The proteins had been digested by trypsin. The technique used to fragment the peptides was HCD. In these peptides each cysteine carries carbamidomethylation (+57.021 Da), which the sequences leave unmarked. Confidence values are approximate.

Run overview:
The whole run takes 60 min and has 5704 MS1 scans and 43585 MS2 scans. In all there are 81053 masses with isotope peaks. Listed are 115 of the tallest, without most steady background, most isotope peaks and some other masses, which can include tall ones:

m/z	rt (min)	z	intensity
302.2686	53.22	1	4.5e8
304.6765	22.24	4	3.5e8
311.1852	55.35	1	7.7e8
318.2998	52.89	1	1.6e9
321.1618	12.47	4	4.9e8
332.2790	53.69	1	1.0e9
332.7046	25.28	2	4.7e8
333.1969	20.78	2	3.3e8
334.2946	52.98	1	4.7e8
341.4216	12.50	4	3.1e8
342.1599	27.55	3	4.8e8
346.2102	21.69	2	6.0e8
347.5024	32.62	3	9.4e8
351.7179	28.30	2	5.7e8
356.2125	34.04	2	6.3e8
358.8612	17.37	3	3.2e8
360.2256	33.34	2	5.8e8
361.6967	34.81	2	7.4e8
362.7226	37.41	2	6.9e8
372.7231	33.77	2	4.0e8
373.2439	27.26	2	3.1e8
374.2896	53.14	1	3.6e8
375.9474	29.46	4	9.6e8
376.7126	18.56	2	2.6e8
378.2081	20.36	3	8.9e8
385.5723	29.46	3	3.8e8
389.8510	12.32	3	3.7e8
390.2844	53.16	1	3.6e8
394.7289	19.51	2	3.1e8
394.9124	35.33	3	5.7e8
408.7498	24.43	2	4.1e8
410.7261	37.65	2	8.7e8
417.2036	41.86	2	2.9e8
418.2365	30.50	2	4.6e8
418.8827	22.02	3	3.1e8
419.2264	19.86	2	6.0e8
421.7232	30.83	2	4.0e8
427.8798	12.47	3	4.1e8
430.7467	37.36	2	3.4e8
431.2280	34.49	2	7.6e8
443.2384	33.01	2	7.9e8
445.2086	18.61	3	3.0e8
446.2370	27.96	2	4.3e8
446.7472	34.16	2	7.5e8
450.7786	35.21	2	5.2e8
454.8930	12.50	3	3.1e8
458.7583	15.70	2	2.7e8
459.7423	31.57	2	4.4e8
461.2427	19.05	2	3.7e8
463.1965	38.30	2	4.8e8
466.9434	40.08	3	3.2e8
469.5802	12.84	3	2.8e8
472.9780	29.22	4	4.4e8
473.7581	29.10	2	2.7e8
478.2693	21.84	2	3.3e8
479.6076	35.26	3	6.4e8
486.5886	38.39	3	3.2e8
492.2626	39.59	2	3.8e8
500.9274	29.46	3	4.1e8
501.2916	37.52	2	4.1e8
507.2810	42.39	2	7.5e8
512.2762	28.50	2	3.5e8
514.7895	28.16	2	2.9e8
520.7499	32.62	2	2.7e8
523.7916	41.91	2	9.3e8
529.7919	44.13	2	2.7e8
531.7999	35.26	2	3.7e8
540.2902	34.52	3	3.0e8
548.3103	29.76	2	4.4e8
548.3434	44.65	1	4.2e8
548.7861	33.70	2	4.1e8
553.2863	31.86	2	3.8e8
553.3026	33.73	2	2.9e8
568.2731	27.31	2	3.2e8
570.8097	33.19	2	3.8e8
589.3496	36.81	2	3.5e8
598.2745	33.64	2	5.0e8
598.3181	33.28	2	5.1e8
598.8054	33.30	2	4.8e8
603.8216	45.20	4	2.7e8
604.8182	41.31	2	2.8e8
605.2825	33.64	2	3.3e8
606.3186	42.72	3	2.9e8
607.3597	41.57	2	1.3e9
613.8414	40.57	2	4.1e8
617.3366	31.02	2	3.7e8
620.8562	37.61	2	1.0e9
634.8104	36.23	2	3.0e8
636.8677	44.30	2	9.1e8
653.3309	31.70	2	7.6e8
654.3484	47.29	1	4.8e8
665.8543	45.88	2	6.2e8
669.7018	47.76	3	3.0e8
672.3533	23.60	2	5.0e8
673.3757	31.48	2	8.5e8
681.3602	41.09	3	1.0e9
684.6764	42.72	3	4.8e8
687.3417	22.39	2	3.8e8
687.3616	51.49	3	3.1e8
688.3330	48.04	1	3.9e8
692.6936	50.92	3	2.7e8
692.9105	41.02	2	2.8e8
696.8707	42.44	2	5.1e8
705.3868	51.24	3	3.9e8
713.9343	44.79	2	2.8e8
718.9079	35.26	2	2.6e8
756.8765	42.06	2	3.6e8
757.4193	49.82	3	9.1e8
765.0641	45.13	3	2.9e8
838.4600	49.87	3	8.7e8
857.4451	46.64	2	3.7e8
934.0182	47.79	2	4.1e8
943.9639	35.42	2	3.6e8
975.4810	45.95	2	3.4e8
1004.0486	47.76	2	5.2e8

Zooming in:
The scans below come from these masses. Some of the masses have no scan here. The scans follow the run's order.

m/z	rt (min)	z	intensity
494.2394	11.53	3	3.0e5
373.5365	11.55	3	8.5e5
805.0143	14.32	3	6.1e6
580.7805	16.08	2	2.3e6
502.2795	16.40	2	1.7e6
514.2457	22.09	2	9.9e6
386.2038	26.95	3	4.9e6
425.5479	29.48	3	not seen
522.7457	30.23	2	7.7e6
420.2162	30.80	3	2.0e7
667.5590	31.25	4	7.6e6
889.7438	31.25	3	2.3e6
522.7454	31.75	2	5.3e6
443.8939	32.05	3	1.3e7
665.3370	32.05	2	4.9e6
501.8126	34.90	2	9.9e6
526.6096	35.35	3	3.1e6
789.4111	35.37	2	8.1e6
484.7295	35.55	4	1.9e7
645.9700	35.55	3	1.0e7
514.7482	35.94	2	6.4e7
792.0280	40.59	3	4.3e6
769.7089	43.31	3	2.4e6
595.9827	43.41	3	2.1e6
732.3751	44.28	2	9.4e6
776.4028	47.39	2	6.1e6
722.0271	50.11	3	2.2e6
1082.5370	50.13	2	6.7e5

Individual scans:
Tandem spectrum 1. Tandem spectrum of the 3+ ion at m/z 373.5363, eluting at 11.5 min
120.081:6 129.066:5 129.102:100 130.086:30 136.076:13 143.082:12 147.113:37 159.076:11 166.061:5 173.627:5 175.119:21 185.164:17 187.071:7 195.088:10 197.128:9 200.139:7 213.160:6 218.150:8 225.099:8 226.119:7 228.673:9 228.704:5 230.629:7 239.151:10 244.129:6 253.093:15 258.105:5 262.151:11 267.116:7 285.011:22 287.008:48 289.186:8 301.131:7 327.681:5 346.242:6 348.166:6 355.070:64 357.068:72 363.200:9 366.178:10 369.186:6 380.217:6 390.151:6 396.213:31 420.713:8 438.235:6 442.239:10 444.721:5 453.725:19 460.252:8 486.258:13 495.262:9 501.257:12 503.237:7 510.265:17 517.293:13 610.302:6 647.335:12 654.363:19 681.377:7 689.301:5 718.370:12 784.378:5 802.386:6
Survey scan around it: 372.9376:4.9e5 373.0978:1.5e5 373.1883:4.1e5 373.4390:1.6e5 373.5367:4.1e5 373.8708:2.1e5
Ions assigned: 147.113 y1, 218.150 y2, 289.186 y3, 517.293 y5, 654.363 y6, 327.681 y6^2, 396.213 y7^2, 453.725 y8^2, 510.265 y9^2, 213.160 b2, 129.102 y1-H2O, 130.086 y1-NH3, 200.139 y2-H2O, 444.721 y8-H2O^2, 501.257 y9-H2O^2, 185.164 a2, 366.178 int LDH, 390.151 int DHH, 503.237 int LDHH
Potential peptides:
  VLDHHVEAAK (0.99)

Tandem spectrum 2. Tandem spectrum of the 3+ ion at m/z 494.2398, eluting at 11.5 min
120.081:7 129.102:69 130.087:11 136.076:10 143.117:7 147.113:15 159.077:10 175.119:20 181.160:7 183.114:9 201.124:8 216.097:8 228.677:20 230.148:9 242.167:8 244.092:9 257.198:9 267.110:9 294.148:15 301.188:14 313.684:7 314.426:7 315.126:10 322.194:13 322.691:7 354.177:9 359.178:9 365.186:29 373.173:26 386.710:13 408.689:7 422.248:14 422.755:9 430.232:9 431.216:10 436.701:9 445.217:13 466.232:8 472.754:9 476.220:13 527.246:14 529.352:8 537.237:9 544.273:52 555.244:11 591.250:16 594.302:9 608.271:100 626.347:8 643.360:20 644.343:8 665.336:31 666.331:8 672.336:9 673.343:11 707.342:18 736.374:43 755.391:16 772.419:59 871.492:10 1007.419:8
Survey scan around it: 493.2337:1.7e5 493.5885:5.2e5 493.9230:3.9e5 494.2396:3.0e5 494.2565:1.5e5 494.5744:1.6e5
Ions assigned: 175.119 y1, 466.232 y4, 594.302 y5, 665.336 y6, 736.374 y7, 672.336 y13^2, 267.110 b2, 537.237 b5, 608.271 b6, 373.173 b7^2, 408.689 b8^2, 591.250 b6-NH3, 136.076 Imm-Y
Potential peptides:
  HEQAAAHAAQGYAR (0.98)

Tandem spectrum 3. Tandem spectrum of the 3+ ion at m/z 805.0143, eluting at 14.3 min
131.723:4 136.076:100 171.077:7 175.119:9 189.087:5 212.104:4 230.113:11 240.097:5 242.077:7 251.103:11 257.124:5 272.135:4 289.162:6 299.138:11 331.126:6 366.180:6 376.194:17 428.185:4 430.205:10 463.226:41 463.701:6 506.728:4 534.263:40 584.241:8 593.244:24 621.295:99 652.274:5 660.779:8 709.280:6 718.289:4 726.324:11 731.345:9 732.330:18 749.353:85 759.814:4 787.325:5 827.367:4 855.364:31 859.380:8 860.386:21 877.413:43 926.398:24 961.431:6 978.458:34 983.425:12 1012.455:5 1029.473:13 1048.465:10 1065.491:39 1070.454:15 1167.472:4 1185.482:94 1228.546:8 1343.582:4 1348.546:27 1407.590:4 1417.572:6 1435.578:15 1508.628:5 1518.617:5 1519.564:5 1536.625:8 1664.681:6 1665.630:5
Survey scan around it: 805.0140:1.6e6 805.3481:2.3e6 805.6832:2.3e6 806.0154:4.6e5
Ions assigned: 175.119 y1, 289.162 y2, 376.194 y3, 463.226 y4, 534.263 y5, 621.295 y6, 749.353 y7, 877.413 y8, 978.458 y9, 1065.491 y10, 1228.546 y11, 1343.582 y12, 726.324 b5, 855.364 b6, 428.185 b6^2, 926.398 b7, 463.701 b7^2, 983.425 b8, 1070.454 b9, 1185.482 b10, 593.244 b10^2, 1348.546 b11, 1435.578 b12, 718.289 b12^2, 1536.625 b13, 1664.681 b14, 272.135 y2-NH3, 731.345 y7-H2O, 732.330 y7-NH3, 860.386 y8-NH3, 430.205 y8-H2O^2, 961.431 y9-NH3, 1048.465 y10-NH3, 1167.472 b10-H2O, 584.241 b10-H2O^2, 1417.572 b12-H2O, 1518.617 b13-H2O, 759.814 b13-H2O^2, 827.367 a6, 1407.590 a12, 1508.628 a13, 171.077 int ST-H2O, 189.087 int ST, 212.104 int TQ-H2O, 230.113 int TQ, 251.103 int YS, 257.124 int QQ, 331.126 int AGSD, 136.076 Imm-Y
Potential peptides:
  YYRNEEAGSDYSTQQSASSNR (0.99)

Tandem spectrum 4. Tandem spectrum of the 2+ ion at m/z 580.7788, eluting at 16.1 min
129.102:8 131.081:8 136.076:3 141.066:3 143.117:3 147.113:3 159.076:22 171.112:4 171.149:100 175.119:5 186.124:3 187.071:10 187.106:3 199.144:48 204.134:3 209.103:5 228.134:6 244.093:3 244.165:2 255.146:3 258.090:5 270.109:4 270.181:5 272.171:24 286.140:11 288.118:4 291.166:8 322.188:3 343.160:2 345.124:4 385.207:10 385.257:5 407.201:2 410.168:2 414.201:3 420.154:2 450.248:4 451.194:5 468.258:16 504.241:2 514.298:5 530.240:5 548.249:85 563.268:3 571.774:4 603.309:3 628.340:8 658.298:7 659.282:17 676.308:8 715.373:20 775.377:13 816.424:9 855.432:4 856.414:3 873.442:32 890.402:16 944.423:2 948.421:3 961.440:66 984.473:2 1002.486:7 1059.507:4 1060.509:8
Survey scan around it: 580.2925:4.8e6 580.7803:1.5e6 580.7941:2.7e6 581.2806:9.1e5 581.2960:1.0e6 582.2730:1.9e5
Ions assigned: 175.119 y1, 272.171 y2, 385.257 y3, 514.298 y4, 628.340 y5, 715.373 y6, 816.424 y7, 873.442 y8, 1002.486 y9, 1059.507 y10, 159.076 b2, 288.118 b3, 255.146 y2-NH3, 855.432 y8-H2O, 856.414 y8-NH3, 984.473 y9-H2O, 141.066 b2-H2O, 270.109 b3-H2O, 131.081 a2, 571.774 precursor-H2O^2, 244.093 int GEG
Potential peptides:
  TGEGTSNEIPR (0.99)

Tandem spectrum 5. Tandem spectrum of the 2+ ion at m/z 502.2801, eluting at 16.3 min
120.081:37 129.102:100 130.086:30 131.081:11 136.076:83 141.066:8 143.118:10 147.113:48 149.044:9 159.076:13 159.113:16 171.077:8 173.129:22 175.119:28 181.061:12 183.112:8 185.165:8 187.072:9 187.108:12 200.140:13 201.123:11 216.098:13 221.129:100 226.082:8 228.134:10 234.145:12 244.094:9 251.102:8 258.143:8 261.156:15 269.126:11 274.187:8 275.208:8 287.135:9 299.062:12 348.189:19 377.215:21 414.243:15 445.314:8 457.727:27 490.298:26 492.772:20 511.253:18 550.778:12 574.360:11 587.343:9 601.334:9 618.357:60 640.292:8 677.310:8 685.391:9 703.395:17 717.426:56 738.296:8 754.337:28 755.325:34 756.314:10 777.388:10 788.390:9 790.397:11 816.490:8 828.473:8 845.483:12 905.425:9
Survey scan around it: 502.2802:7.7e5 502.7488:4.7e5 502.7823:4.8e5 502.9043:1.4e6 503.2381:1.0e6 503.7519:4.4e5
Ions assigned: 175.119 y1, 377.215 y3, 490.298 y4, 618.357 y5, 717.426 y6, 845.483 y7, 159.076 b2, 287.135 b3, 601.334 y5-NH3, 414.243 y7-H2O^2, 141.066 b2-H2O, 269.126 b3-H2O, 131.081 a2
Potential peptides:
  ASQVQITTR (0.99)

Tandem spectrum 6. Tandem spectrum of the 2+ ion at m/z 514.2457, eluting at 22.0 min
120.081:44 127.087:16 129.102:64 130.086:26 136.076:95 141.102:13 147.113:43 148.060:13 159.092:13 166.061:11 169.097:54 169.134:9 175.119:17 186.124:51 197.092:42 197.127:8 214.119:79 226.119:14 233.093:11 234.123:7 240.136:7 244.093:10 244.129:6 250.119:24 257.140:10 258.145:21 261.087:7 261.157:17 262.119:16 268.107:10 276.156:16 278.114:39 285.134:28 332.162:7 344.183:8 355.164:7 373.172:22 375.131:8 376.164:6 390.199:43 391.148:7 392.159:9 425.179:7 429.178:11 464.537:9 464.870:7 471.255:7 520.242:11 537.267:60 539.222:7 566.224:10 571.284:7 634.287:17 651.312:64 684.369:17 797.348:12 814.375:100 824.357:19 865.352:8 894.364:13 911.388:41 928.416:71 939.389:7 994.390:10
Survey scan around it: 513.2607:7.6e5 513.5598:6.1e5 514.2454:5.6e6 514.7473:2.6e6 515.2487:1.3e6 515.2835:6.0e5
Ions assigned: 147.113 y1, 276.156 y2, 390.199 y3, 537.267 y4, 651.312 y5, 814.375 y6, 928.416 y7, 214.119 b2, 129.102 y1-H2O, 130.086 y1-NH3, 258.145 y2-H2O, 373.172 y3-NH3, 520.242 y4-NH3, 634.287 y5-NH3, 797.348 y6-NH3, 911.388 y7-NH3, 197.092 b2-NH3, 186.124 a2, 234.123 int NF-CO, 244.093 int NE, 250.119 int NY-CO, 262.119 int NF, 278.114 int NY, 376.164 int NFN, 392.159 int NYN, 539.222 int NYNF, 120.081 Imm-F, 136.076 Imm-Y
Potential peptides:
  VNYNFNEK (0.99)

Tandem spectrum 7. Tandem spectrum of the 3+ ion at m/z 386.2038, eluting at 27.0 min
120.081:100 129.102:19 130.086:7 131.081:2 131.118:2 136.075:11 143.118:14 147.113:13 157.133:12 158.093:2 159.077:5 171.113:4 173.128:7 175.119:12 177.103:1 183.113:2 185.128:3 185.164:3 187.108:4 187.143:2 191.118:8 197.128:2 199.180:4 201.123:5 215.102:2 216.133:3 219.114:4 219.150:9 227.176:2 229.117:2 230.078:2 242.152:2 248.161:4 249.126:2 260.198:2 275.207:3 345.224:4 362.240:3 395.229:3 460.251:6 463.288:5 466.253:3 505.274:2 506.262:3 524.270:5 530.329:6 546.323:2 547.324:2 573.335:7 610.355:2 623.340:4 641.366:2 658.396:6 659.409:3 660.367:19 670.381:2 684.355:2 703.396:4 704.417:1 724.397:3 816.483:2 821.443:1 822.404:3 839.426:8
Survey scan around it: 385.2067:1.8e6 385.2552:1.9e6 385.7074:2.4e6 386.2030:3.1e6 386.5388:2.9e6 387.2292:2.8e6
Ions assigned: 147.113 y1, 275.207 y2, 362.240 y3, 463.288 y4, 610.355 y5, 724.397 y6, 839.426 y7, 505.274 y9^2, 219.114 b2, 129.102 y1-H2O, 130.086 y1-NH3, 822.404 y7-NH3, 191.118 a2, 143.118 int AV-CO, 171.113 int AV, 187.108 int VD-CO, 215.102 int VD, 216.133 int SK, 230.078 int DN, 249.126 int FT, 120.081 Imm-F
Potential peptides:
  FAVDNFTSKK (0.99)

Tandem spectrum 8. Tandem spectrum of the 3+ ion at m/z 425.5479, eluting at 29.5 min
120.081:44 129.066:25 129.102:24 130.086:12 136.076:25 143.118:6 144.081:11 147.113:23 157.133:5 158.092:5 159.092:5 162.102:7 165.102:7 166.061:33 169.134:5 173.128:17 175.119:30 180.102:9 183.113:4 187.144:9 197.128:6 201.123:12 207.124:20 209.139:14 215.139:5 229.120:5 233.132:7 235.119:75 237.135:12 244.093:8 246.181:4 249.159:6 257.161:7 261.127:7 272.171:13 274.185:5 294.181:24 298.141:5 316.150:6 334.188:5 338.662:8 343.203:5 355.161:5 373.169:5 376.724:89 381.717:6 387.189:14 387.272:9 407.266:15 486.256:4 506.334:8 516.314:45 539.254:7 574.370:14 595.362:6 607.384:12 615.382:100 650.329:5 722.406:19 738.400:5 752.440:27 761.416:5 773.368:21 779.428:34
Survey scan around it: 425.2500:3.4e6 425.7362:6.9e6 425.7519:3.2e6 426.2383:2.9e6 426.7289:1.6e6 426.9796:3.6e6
Ions assigned: 175.119 y1, 539.254 y4, 338.662 y5^2, 773.368 y6, 387.189 y6^2, 129.066 b2, 158.092 y1-NH3, 261.127 y4-H2O^2, 136.076 Imm-Y
Potential peptides:
  GALM(+15.99)LPHYNSR (0.90)

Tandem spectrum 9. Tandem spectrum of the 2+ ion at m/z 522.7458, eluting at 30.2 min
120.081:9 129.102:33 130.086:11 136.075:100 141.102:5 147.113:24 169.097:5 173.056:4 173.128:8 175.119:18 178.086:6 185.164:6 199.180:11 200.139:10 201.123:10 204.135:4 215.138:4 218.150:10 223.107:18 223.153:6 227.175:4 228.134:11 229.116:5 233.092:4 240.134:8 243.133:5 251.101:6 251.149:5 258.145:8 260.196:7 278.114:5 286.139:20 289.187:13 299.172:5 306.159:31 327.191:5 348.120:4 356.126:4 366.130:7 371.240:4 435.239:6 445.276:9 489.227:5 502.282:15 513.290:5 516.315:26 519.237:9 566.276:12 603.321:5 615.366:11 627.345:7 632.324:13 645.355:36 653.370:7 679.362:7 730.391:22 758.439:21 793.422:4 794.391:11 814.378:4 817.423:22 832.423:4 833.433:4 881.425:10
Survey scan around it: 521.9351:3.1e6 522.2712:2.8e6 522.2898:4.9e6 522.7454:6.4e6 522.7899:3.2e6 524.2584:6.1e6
Ions assigned: 175.119 y1, 435.239 y3, 566.276 y4, 679.362 y5, 794.391 y6, 881.425 y7, 251.101 b2, 366.130 b3, 371.240 y3-CH4SO, 502.282 y4-CH4SO, 615.366 y5-CH4SO, 730.391 y6-CH4SO, 817.423 y7-CH4SO, 233.092 b2-H2O, 348.120 b3-H2O, 223.107 a2, 136.075 Imm-Y
Potential peptides:
  YSDIMLM(+15.99)R (0.65)
  YSDIM(+15.99)LMR (0.35)

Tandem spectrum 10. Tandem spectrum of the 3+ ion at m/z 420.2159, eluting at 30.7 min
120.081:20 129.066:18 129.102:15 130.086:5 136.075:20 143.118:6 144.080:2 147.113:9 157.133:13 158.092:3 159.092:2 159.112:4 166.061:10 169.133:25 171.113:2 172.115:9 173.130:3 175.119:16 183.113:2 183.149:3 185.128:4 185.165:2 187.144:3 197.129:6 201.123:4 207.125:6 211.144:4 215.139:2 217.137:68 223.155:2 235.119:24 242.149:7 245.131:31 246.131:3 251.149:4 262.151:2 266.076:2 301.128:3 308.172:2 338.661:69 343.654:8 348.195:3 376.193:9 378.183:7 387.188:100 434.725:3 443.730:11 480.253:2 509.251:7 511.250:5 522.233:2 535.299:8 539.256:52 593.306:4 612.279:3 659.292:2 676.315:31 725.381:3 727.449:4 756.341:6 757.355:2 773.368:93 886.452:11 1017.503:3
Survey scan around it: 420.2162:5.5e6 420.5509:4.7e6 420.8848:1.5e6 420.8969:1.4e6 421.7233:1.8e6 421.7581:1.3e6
Against scan 8, the neutral mass is about 16.00 Da lighter. The peaks in common include that scan's b2, y1, y4, y5^2, y6 and y6^2.
Ions assigned: 175.119 y1, 262.151 y2, 376.193 y3, 539.256 y4, 676.315 y5, 338.661 y5^2, 773.368 y6, 387.188 y6^2, 886.452 y7, 443.730 y7^2, 509.251 y8^2, 129.066 b2, 242.149 b3, 158.092 y1-NH3, 522.233 y4-NH3, 659.292 y5-NH3, 756.341 y6-NH3, 378.183 y6-H2O^2, 434.725 y7-H2O^2, 157.133 int AL-CO, 183.149 int LP-CO, 185.128 int AL, 207.125 int PH-CO, 211.144 int LP, 217.137 int LM-CO, 235.119 int PH, 245.131 int LM, 301.128 int HY, 136.075 Imm-Y
Potential peptides:
  GALMLPHYNSR (0.99)

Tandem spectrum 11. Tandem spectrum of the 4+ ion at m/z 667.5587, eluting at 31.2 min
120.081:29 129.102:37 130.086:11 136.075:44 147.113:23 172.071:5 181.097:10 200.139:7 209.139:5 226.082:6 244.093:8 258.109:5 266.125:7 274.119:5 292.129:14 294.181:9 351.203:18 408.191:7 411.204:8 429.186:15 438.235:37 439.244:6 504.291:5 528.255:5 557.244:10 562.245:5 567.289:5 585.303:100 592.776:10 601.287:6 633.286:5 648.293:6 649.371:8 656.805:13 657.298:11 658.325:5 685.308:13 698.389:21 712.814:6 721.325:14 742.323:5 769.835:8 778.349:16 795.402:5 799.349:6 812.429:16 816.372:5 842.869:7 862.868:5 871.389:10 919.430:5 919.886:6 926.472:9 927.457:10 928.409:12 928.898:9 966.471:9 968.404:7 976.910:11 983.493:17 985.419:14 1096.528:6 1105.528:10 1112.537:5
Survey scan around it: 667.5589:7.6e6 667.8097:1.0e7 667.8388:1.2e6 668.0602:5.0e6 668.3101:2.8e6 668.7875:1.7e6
Ions assigned: 147.113 y1, 294.181 y2, 351.203 y3, 438.235 y4, 585.303 y5, 698.389 y6, 812.429 y7, 926.472 y8, 983.493 y9, 1112.537 y10, 292.129 b2, 429.186 b3, 557.244 b4, 685.308 b5, 742.323 b6, 799.349 b7, 528.255 b9^2, 592.776 b10^2, 656.805 b11^2, 721.325 b12^2, 778.349 b13^2, 842.869 b14^2, 562.245 b14^3, 928.409 b16^2, 985.419 b17^2, 129.102 y1-H2O, 130.086 y1-NH3, 567.289 y5-H2O, 795.402 y7-NH3, 966.471 y9-NH3, 274.119 b2-H2O, 648.293 b11-NH3^2, 712.814 b12-NH3^2, 769.835 b13-NH3^2, 862.868 b15-NH3^2, 919.886 b16-NH3^2, 976.910 b17-NH3^2, 172.071 int GN, 226.082 int EN-H2O, 244.093 int EN, 258.109 int QE, 266.125 int QH, 120.081 Imm-F, 136.075 Imm-Y
Potential peptides:
  YQHQQGGKQEQENEGNNIFSGFK (0.99)

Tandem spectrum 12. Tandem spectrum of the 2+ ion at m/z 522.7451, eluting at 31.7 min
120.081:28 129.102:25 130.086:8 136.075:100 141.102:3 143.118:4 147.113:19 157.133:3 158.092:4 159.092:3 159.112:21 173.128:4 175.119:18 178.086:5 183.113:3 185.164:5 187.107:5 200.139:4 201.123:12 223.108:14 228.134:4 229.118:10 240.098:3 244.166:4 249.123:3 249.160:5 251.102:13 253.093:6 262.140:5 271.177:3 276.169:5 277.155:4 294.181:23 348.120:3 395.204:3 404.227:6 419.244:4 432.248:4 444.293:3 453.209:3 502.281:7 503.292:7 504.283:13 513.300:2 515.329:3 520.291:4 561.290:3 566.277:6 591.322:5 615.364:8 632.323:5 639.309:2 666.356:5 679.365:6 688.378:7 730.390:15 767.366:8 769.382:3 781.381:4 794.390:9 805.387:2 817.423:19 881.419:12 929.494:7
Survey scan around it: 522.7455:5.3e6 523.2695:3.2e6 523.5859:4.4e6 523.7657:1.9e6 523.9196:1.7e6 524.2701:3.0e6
Ions assigned: 175.119 y1, 419.244 y3, 566.277 y4, 679.365 y5, 794.390 y6, 881.419 y7, 251.102 b2, 158.092 y1-NH3, 502.281 y4-CH4SO, 615.364 y5-CH4SO, 730.390 y6-CH4SO, 817.423 y7-CH4SO, 348.120 b3-H2O, 223.108 a2, 136.075 Imm-Y
Potential peptides:
  YSDIM(+15.99)LMR (0.95)

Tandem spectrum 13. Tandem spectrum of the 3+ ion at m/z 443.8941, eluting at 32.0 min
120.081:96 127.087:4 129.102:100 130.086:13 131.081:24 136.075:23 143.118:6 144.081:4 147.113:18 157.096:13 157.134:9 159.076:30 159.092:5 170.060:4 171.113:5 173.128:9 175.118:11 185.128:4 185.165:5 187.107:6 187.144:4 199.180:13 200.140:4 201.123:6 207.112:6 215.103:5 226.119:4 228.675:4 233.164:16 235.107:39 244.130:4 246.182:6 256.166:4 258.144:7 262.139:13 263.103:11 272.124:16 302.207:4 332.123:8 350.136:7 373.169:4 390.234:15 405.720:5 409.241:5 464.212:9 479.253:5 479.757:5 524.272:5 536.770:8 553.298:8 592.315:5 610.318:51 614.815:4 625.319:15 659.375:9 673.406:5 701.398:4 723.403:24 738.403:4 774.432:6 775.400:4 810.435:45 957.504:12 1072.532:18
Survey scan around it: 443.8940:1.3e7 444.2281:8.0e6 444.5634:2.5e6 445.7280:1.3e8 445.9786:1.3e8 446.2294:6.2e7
Ions assigned: 147.113 y1, 262.139 y2, 390.234 y3, 553.298 y4, 610.318 y5, 723.403 y6, 810.435 y7, 405.720 y7^2, 957.504 y8, 479.253 y8^2, 1072.532 y9, 536.770 y9^2, 614.815 y11^2, 159.076 b2, 258.144 b3, 373.169 b4, 129.102 y1-H2O, 130.086 y1-NH3, 244.130 y2-H2O, 187.107 y3-NH3^2, 131.081 a2, 143.118 int LG-CO, 157.096 int GV, 171.113 int LG, 173.128 int SL-CO, 201.123 int SL, 207.112 int FS-CO, 215.103 int VD, 235.107 int FS, 263.103 int DF, 272.124 int GVD, 332.123 int DFS-H2O, 350.136 int DFS, 464.212 int GYKD, 120.081 Imm-F, 136.075 Imm-Y, 479.757 y8^2 isotope
Potential peptides:
  TGVDFSLGYKDK (0.99)

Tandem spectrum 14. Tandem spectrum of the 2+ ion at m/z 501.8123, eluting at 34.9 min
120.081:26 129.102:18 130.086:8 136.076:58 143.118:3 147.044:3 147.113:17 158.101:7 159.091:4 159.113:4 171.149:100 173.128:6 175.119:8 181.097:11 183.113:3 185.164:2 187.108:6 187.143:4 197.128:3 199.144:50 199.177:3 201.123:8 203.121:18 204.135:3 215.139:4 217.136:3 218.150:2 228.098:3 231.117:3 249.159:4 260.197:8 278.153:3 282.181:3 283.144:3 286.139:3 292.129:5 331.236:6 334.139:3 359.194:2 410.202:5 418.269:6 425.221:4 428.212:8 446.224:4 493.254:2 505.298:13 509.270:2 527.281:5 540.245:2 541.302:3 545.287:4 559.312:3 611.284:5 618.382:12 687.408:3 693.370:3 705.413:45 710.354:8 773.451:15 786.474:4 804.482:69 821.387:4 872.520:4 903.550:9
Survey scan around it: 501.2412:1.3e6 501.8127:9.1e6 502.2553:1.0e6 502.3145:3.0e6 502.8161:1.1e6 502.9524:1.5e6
Ions assigned: 147.113 y1, 260.197 y2, 331.236 y3, 418.269 y4, 505.298 y5, 618.382 y6, 705.413 y7, 804.482 y8, 903.550 y9, 199.144 b2, 129.102 y1-H2O, 130.086 y1-NH3, 687.408 y7-H2O, 786.474 y8-H2O, 171.149 a2, 159.113 int VS-CO, 173.128 int SL-CO, 183.113 int SL-H2O, 187.108 int VS, 201.123 int SL, 359.194 int LSSA
Potential peptides:
  VVVSLSSALK (0.99)

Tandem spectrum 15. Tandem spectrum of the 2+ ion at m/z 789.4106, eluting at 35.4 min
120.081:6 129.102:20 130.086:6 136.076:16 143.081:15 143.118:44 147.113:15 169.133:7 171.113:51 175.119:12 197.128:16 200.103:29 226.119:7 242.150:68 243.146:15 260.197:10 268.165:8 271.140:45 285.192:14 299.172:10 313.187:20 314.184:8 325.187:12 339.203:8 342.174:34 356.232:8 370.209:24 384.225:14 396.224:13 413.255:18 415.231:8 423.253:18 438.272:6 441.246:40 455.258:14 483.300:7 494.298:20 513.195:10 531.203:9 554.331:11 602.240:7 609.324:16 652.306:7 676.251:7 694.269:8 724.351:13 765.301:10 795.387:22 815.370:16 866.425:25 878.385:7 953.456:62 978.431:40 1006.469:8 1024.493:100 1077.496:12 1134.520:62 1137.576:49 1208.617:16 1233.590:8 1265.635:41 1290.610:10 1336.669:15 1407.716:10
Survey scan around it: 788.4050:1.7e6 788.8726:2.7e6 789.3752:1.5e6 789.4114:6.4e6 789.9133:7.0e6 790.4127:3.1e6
Ions assigned: 147.113 y1, 260.197 y2, 494.298 y4, 609.324 y5, 724.351 y6, 795.387 y7, 866.425 y8, 953.456 y9, 1024.493 y10, 1137.576 y11, 1208.617 y12, 1265.635 y13, 1336.669 y14, 1407.716 y15, 171.113 b2, 242.150 b3, 313.187 b4, 370.209 b5, 441.246 b6, 554.331 b7, 129.102 y1-H2O, 130.086 y1-NH3, 143.118 a2, 285.192 a4, 143.081 int AA, 200.103 int AAG, 271.140 int AAGA, 299.172 int VAAG, 136.076 Imm-Y
Potential peptides:
  AVAAGAIASAADDAYIK (0.99)

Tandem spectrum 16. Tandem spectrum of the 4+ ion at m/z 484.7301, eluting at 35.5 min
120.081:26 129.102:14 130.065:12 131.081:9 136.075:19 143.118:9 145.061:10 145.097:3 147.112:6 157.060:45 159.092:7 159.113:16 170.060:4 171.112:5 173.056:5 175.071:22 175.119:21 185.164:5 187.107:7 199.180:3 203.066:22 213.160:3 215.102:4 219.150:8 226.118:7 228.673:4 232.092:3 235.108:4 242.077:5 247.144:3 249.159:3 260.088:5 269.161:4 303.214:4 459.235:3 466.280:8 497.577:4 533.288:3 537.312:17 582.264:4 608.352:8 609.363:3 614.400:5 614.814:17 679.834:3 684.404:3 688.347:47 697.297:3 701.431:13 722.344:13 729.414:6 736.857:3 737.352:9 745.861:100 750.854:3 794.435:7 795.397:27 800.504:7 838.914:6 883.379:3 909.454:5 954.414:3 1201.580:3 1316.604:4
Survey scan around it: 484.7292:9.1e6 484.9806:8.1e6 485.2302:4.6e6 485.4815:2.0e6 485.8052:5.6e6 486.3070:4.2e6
Ions assigned: 175.119 y1, 303.214 y2, 466.280 y3, 537.312 y4, 269.161 y4^2, 608.352 y5, 794.435 y6, 909.454 y7, 533.288 y8^2, 614.814 y9^2, 688.347 y10^2, 459.235 y10^3, 745.861 y11^2, 497.577 y11^3, 795.397 y12^2, 838.914 y13^2, 203.066 b2, 260.088 b3, 679.834 y10-NH3^2, 736.857 y11-H2O^2, 737.352 y11-NH3^2, 242.077 b3-H2O, 175.071 a2, 232.092 a3, 145.061 int GS, 159.113 int SV-CO, 173.056 int DG, 187.107 int SV, 215.102 int VD, 235.108 int AY, 582.264 int DFYR, 120.081 Imm-F, 136.075 Imm-Y, 159.092 Imm-W
Potential peptides:
  SDGSVDFYRDWAAYKR (0.99)

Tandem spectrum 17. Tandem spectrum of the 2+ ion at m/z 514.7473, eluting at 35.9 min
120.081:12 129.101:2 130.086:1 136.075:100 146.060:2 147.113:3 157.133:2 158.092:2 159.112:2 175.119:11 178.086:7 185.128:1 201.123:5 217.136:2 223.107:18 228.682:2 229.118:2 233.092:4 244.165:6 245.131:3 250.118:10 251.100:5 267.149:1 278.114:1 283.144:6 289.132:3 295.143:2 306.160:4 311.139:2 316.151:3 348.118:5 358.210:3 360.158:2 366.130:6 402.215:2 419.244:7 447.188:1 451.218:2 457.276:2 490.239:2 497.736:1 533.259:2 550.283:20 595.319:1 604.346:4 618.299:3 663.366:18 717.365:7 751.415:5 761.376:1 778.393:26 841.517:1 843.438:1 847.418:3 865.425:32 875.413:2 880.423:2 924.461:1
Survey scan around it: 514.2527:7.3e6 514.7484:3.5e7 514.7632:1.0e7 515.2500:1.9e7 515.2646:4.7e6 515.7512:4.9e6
Compared with scan 12, the neutral mass is about 16.00 Da lighter. Shared peaks include scan 12's b2, y1 and y3. Moved by the same mass: scan 12's y4 to 550.283, y5 to 663.366, y6 to 778.393, y7 to 865.425.
Ions assigned: 175.119 y1, 306.160 y2, 419.244 y3, 550.283 y4, 663.366 y5, 778.393 y6, 865.425 y7, 251.100 b2, 366.130 b3, 158.092 y1-NH3, 289.132 y2-NH3, 402.215 y3-NH3, 533.259 y4-NH3, 847.418 y7-H2O, 233.092 b2-H2O, 348.118 b3-H2O, 223.107 a2, 201.123 int DI-CO, 217.136 int IM-CO, 229.118 int DI, 245.131 int IM, 316.151 int SDI, 360.158 int DIM, 447.188 int SDIM, 136.075 Imm-Y
Potential peptides:
  YSDIMLMR (0.99)

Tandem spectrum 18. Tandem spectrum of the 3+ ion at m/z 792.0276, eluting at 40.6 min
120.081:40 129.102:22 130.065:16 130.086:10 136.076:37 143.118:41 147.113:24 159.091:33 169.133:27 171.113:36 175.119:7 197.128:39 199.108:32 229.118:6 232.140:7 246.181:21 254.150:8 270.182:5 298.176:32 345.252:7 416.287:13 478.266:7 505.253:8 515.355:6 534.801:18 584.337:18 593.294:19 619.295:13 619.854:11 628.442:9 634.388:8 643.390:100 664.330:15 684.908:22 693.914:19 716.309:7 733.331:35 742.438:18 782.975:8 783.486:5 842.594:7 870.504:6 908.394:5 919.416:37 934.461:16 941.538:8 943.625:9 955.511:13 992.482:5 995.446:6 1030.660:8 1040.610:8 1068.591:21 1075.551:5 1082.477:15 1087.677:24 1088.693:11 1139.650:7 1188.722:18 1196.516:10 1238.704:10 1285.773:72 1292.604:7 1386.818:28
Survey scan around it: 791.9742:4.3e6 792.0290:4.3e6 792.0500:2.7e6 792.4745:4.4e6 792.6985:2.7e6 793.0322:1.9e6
Ions assigned: 175.119 y1, 232.140 y2, 505.253 y4, 619.295 y5, 733.331 y6, 919.416 y7, 1082.477 y8, 1196.516 y9, 995.446 y16^2, 171.113 b2, 270.182 b3, 992.482 b10, 1292.604 b12, 716.309 y6-NH3, 593.294 b6-NH3, 143.118 a2, 136.076 Imm-Y, 159.091 Imm-W
Potential peptides:
  GIVDPQHASSWNYWNNSWGR (0.99)

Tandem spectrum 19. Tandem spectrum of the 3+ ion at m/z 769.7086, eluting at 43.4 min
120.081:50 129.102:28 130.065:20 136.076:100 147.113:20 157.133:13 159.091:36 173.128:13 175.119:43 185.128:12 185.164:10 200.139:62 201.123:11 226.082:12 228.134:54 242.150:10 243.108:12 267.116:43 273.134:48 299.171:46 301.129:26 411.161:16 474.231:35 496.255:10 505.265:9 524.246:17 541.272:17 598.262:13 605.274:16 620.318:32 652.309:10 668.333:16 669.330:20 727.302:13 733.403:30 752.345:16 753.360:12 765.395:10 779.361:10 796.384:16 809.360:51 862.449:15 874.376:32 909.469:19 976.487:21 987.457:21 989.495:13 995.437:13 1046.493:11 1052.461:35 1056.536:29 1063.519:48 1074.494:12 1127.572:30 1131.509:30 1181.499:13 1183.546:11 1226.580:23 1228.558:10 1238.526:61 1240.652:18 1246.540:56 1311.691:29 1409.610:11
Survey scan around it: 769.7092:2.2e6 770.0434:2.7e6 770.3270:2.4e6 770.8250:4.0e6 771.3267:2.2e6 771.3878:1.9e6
Ions assigned: 175.119 y1, 620.318 y5, 733.403 y6, 862.449 y7, 976.487 y8, 1063.519 y9, 1226.580 y10, 243.108 b2, 541.272 b5, 669.330 b6, 1046.493 y9-NH3, 226.082 b2-NH3, 411.161 b4-NH3, 524.246 b5-NH3, 652.309 b6-NH3, 765.395 b7-NH3, 299.171 int QGI, 136.076 Imm-Y
Potential peptides:
  QNQGIQIGNQYSNELSNMLR (0.99)
Looks chimeric with: NWGEGWGFMPSDR (2+, m/z 769.83): 301.129 b2, 474.231 y4, 605.274 y5, 809.360 y7, 995.437 y8, 1052.461 y9, 1181.499 y10, 1238.526 y11

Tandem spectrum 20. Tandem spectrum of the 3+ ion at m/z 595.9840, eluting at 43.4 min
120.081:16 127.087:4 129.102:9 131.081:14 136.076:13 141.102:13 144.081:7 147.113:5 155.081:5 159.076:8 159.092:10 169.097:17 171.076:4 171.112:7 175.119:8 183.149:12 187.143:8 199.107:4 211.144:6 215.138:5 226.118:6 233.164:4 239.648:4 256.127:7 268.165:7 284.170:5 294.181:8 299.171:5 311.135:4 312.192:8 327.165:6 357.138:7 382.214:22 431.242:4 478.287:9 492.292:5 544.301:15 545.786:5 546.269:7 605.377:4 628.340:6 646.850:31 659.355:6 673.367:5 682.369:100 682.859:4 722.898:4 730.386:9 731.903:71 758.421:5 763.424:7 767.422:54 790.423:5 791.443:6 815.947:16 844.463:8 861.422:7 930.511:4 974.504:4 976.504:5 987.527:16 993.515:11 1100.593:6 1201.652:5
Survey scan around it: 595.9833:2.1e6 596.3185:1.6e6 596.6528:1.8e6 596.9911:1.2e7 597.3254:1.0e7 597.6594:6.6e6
Ions assigned: 147.113 y1, 284.170 y2, 431.242 y3, 546.269 y4, 659.355 y5, 730.386 y6, 930.511 y8, 987.527 y9, 1100.593 y10, 1201.652 y11, 129.102 y1-H2O, 357.138 b4-H2O, 120.081 Imm-F
Potential peptides:
  ESGTPLTIGSLALDFHK (0.90)

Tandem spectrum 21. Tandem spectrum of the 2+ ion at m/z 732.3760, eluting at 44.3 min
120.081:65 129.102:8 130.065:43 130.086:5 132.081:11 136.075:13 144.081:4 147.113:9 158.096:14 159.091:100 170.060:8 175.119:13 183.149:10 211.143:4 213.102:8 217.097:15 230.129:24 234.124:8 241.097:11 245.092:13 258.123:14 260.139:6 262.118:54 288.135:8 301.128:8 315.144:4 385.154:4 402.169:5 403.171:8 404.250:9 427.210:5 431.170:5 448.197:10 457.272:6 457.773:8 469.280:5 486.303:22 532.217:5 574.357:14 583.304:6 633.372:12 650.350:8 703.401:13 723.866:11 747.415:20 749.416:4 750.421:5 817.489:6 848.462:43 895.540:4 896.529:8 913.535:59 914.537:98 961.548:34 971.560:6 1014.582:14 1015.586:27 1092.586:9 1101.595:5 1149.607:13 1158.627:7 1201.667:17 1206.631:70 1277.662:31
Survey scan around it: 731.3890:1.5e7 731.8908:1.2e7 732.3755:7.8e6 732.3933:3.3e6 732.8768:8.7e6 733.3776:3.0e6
Ions assigned: 175.119 y1, 486.303 y4, 633.372 y5, 747.415 y6, 848.462 y7, 961.548 y8, 1092.586 y9, 1149.607 y10, 1206.631 y11, 1277.662 y12, 258.123 b2, 315.144 b3, 469.280 y4-NH3, 230.129 a2, 723.866 precursor-NH3^2, 234.124 int NF-CO, 262.118 int NF, 120.081 Imm-F, 159.091 Imm-W
Potential peptides:
  WAGGMLTNFPTIR (0.99)

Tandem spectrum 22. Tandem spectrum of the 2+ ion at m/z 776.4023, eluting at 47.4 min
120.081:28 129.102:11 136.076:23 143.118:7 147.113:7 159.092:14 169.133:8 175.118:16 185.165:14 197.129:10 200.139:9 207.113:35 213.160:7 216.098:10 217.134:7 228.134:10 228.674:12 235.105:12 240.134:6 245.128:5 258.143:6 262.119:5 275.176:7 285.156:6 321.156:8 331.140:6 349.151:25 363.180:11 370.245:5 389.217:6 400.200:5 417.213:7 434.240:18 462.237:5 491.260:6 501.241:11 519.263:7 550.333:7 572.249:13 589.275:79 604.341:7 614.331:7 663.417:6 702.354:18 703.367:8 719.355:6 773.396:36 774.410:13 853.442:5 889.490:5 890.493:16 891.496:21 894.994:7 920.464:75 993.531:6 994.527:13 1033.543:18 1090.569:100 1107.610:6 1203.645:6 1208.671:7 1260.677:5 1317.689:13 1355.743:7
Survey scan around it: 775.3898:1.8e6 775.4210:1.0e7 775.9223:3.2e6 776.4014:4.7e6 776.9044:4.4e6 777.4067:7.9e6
Ions assigned: 175.118 y1, 363.180 y3, 589.275 y5, 702.354 y6, 773.396 y7, 920.464 y8, 1033.543 y9, 1090.569 y10, 1203.645 y11, 1260.677 y12, 1317.689 y13, 235.105 b2, 349.151 b4, 462.237 b5, 519.263 b6, 572.249 y5-NH3, 331.140 b4-H2O, 501.241 b6-H2O, 614.331 b7-H2O, 207.113 a2, 321.156 a4, 434.240 a5, 491.260 a6, 228.134 int GGI, 262.119 int FGG, 285.156 int GGIG, 389.217 int GIFA, 120.081 Imm-F
Potential peptides:
  SFGGIGIFAIPEMGR (0.99)

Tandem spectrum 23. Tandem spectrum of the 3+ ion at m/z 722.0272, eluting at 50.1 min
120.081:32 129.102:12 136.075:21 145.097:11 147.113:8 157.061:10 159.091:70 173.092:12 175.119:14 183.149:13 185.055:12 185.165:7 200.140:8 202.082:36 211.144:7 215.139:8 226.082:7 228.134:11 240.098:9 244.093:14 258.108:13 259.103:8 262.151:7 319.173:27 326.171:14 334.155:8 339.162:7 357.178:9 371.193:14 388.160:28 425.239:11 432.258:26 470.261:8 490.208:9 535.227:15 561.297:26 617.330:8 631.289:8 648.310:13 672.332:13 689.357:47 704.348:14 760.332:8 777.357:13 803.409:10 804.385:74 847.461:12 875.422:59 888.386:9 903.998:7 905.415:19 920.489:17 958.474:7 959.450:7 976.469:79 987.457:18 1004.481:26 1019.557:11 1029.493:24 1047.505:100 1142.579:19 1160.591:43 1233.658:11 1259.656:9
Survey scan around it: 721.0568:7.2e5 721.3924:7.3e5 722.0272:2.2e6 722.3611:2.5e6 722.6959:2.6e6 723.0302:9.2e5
Ions assigned: 175.119 y1, 262.151 y2, 319.173 y3, 432.258 y4, 561.297 y5, 689.357 y6, 804.385 y7, 875.422 y8, 976.469 y9, 1047.505 y10, 1160.591 y11, 1259.656 y12, 202.082 b2, 388.160 b3, 535.227 b4, 648.310 b5, 777.357 b6, 905.415 b7, 1004.481 b8, 672.332 y6-NH3, 959.450 y9-NH3, 1029.493 y10-H2O, 1142.579 y11-H2O, 185.055 b2-NH3, 631.289 b5-NH3, 760.332 b6-NH3, 888.386 b7-NH3, 987.457 b8-NH3, 145.097 int AT-CO, 173.092 int AT, 200.140 int QV-CO, 228.134 int QV, 240.098 int EQ-H2O, 244.093 int DQ, 258.108 int EQ, 334.155 int WF, 357.178 int EQV, 371.193 int LEQ, 470.261 int LEQV, 120.081 Imm-F, 159.091 Imm-W
Potential peptides:
  SNWFLEQVIATADQELGSR (0.99)

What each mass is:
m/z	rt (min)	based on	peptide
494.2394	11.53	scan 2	HEQAAAHAAQGYAR
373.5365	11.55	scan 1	VLDHHVEAAK
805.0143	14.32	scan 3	YYRNEEAGSDYSTQQSASSNR
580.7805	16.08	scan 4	TGEGTSNEIPR
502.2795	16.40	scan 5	ASQVQITTR
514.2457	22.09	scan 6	VNYNFNEK
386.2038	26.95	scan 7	FAVDNFTSKK
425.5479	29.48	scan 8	GALM(+15.99)LPHYNSR
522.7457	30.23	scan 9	YSDIMLM(+15.99)R (site uncertain)
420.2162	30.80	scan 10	GALMLPHYNSR
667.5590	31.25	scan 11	YQHQQGGKQEQENEGNNIFSGFK
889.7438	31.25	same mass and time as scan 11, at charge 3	YQHQQGGKQEQENEGNNIFSGFK
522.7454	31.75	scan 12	YSDIM(+15.99)LMR
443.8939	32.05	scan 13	TGVDFSLGYKDK
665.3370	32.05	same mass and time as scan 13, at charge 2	TGVDFSLGYKDK
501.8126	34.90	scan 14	VVVSLSSALK
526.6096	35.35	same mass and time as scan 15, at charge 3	AVAAGAIASAADDAYIK
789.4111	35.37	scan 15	AVAAGAIASAADDAYIK
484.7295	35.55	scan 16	SDGSVDFYRDWAAYKR
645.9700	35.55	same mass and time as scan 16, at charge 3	SDGSVDFYRDWAAYKR
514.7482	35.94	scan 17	YSDIMLMR
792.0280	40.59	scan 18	GIVDPQHASSWNYWNNSWGR
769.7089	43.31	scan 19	QNQGIQIGNQYSNELSNMLR
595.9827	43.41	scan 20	ESGTPLTIGSLALDFHK
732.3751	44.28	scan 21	WAGGMLTNFPTIR
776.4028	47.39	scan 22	SFGGIGIFAIPEMGR
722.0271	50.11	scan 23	SNWFLEQVIATADQELGSR
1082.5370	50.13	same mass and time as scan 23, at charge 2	SNWFLEQVIATADQELGSR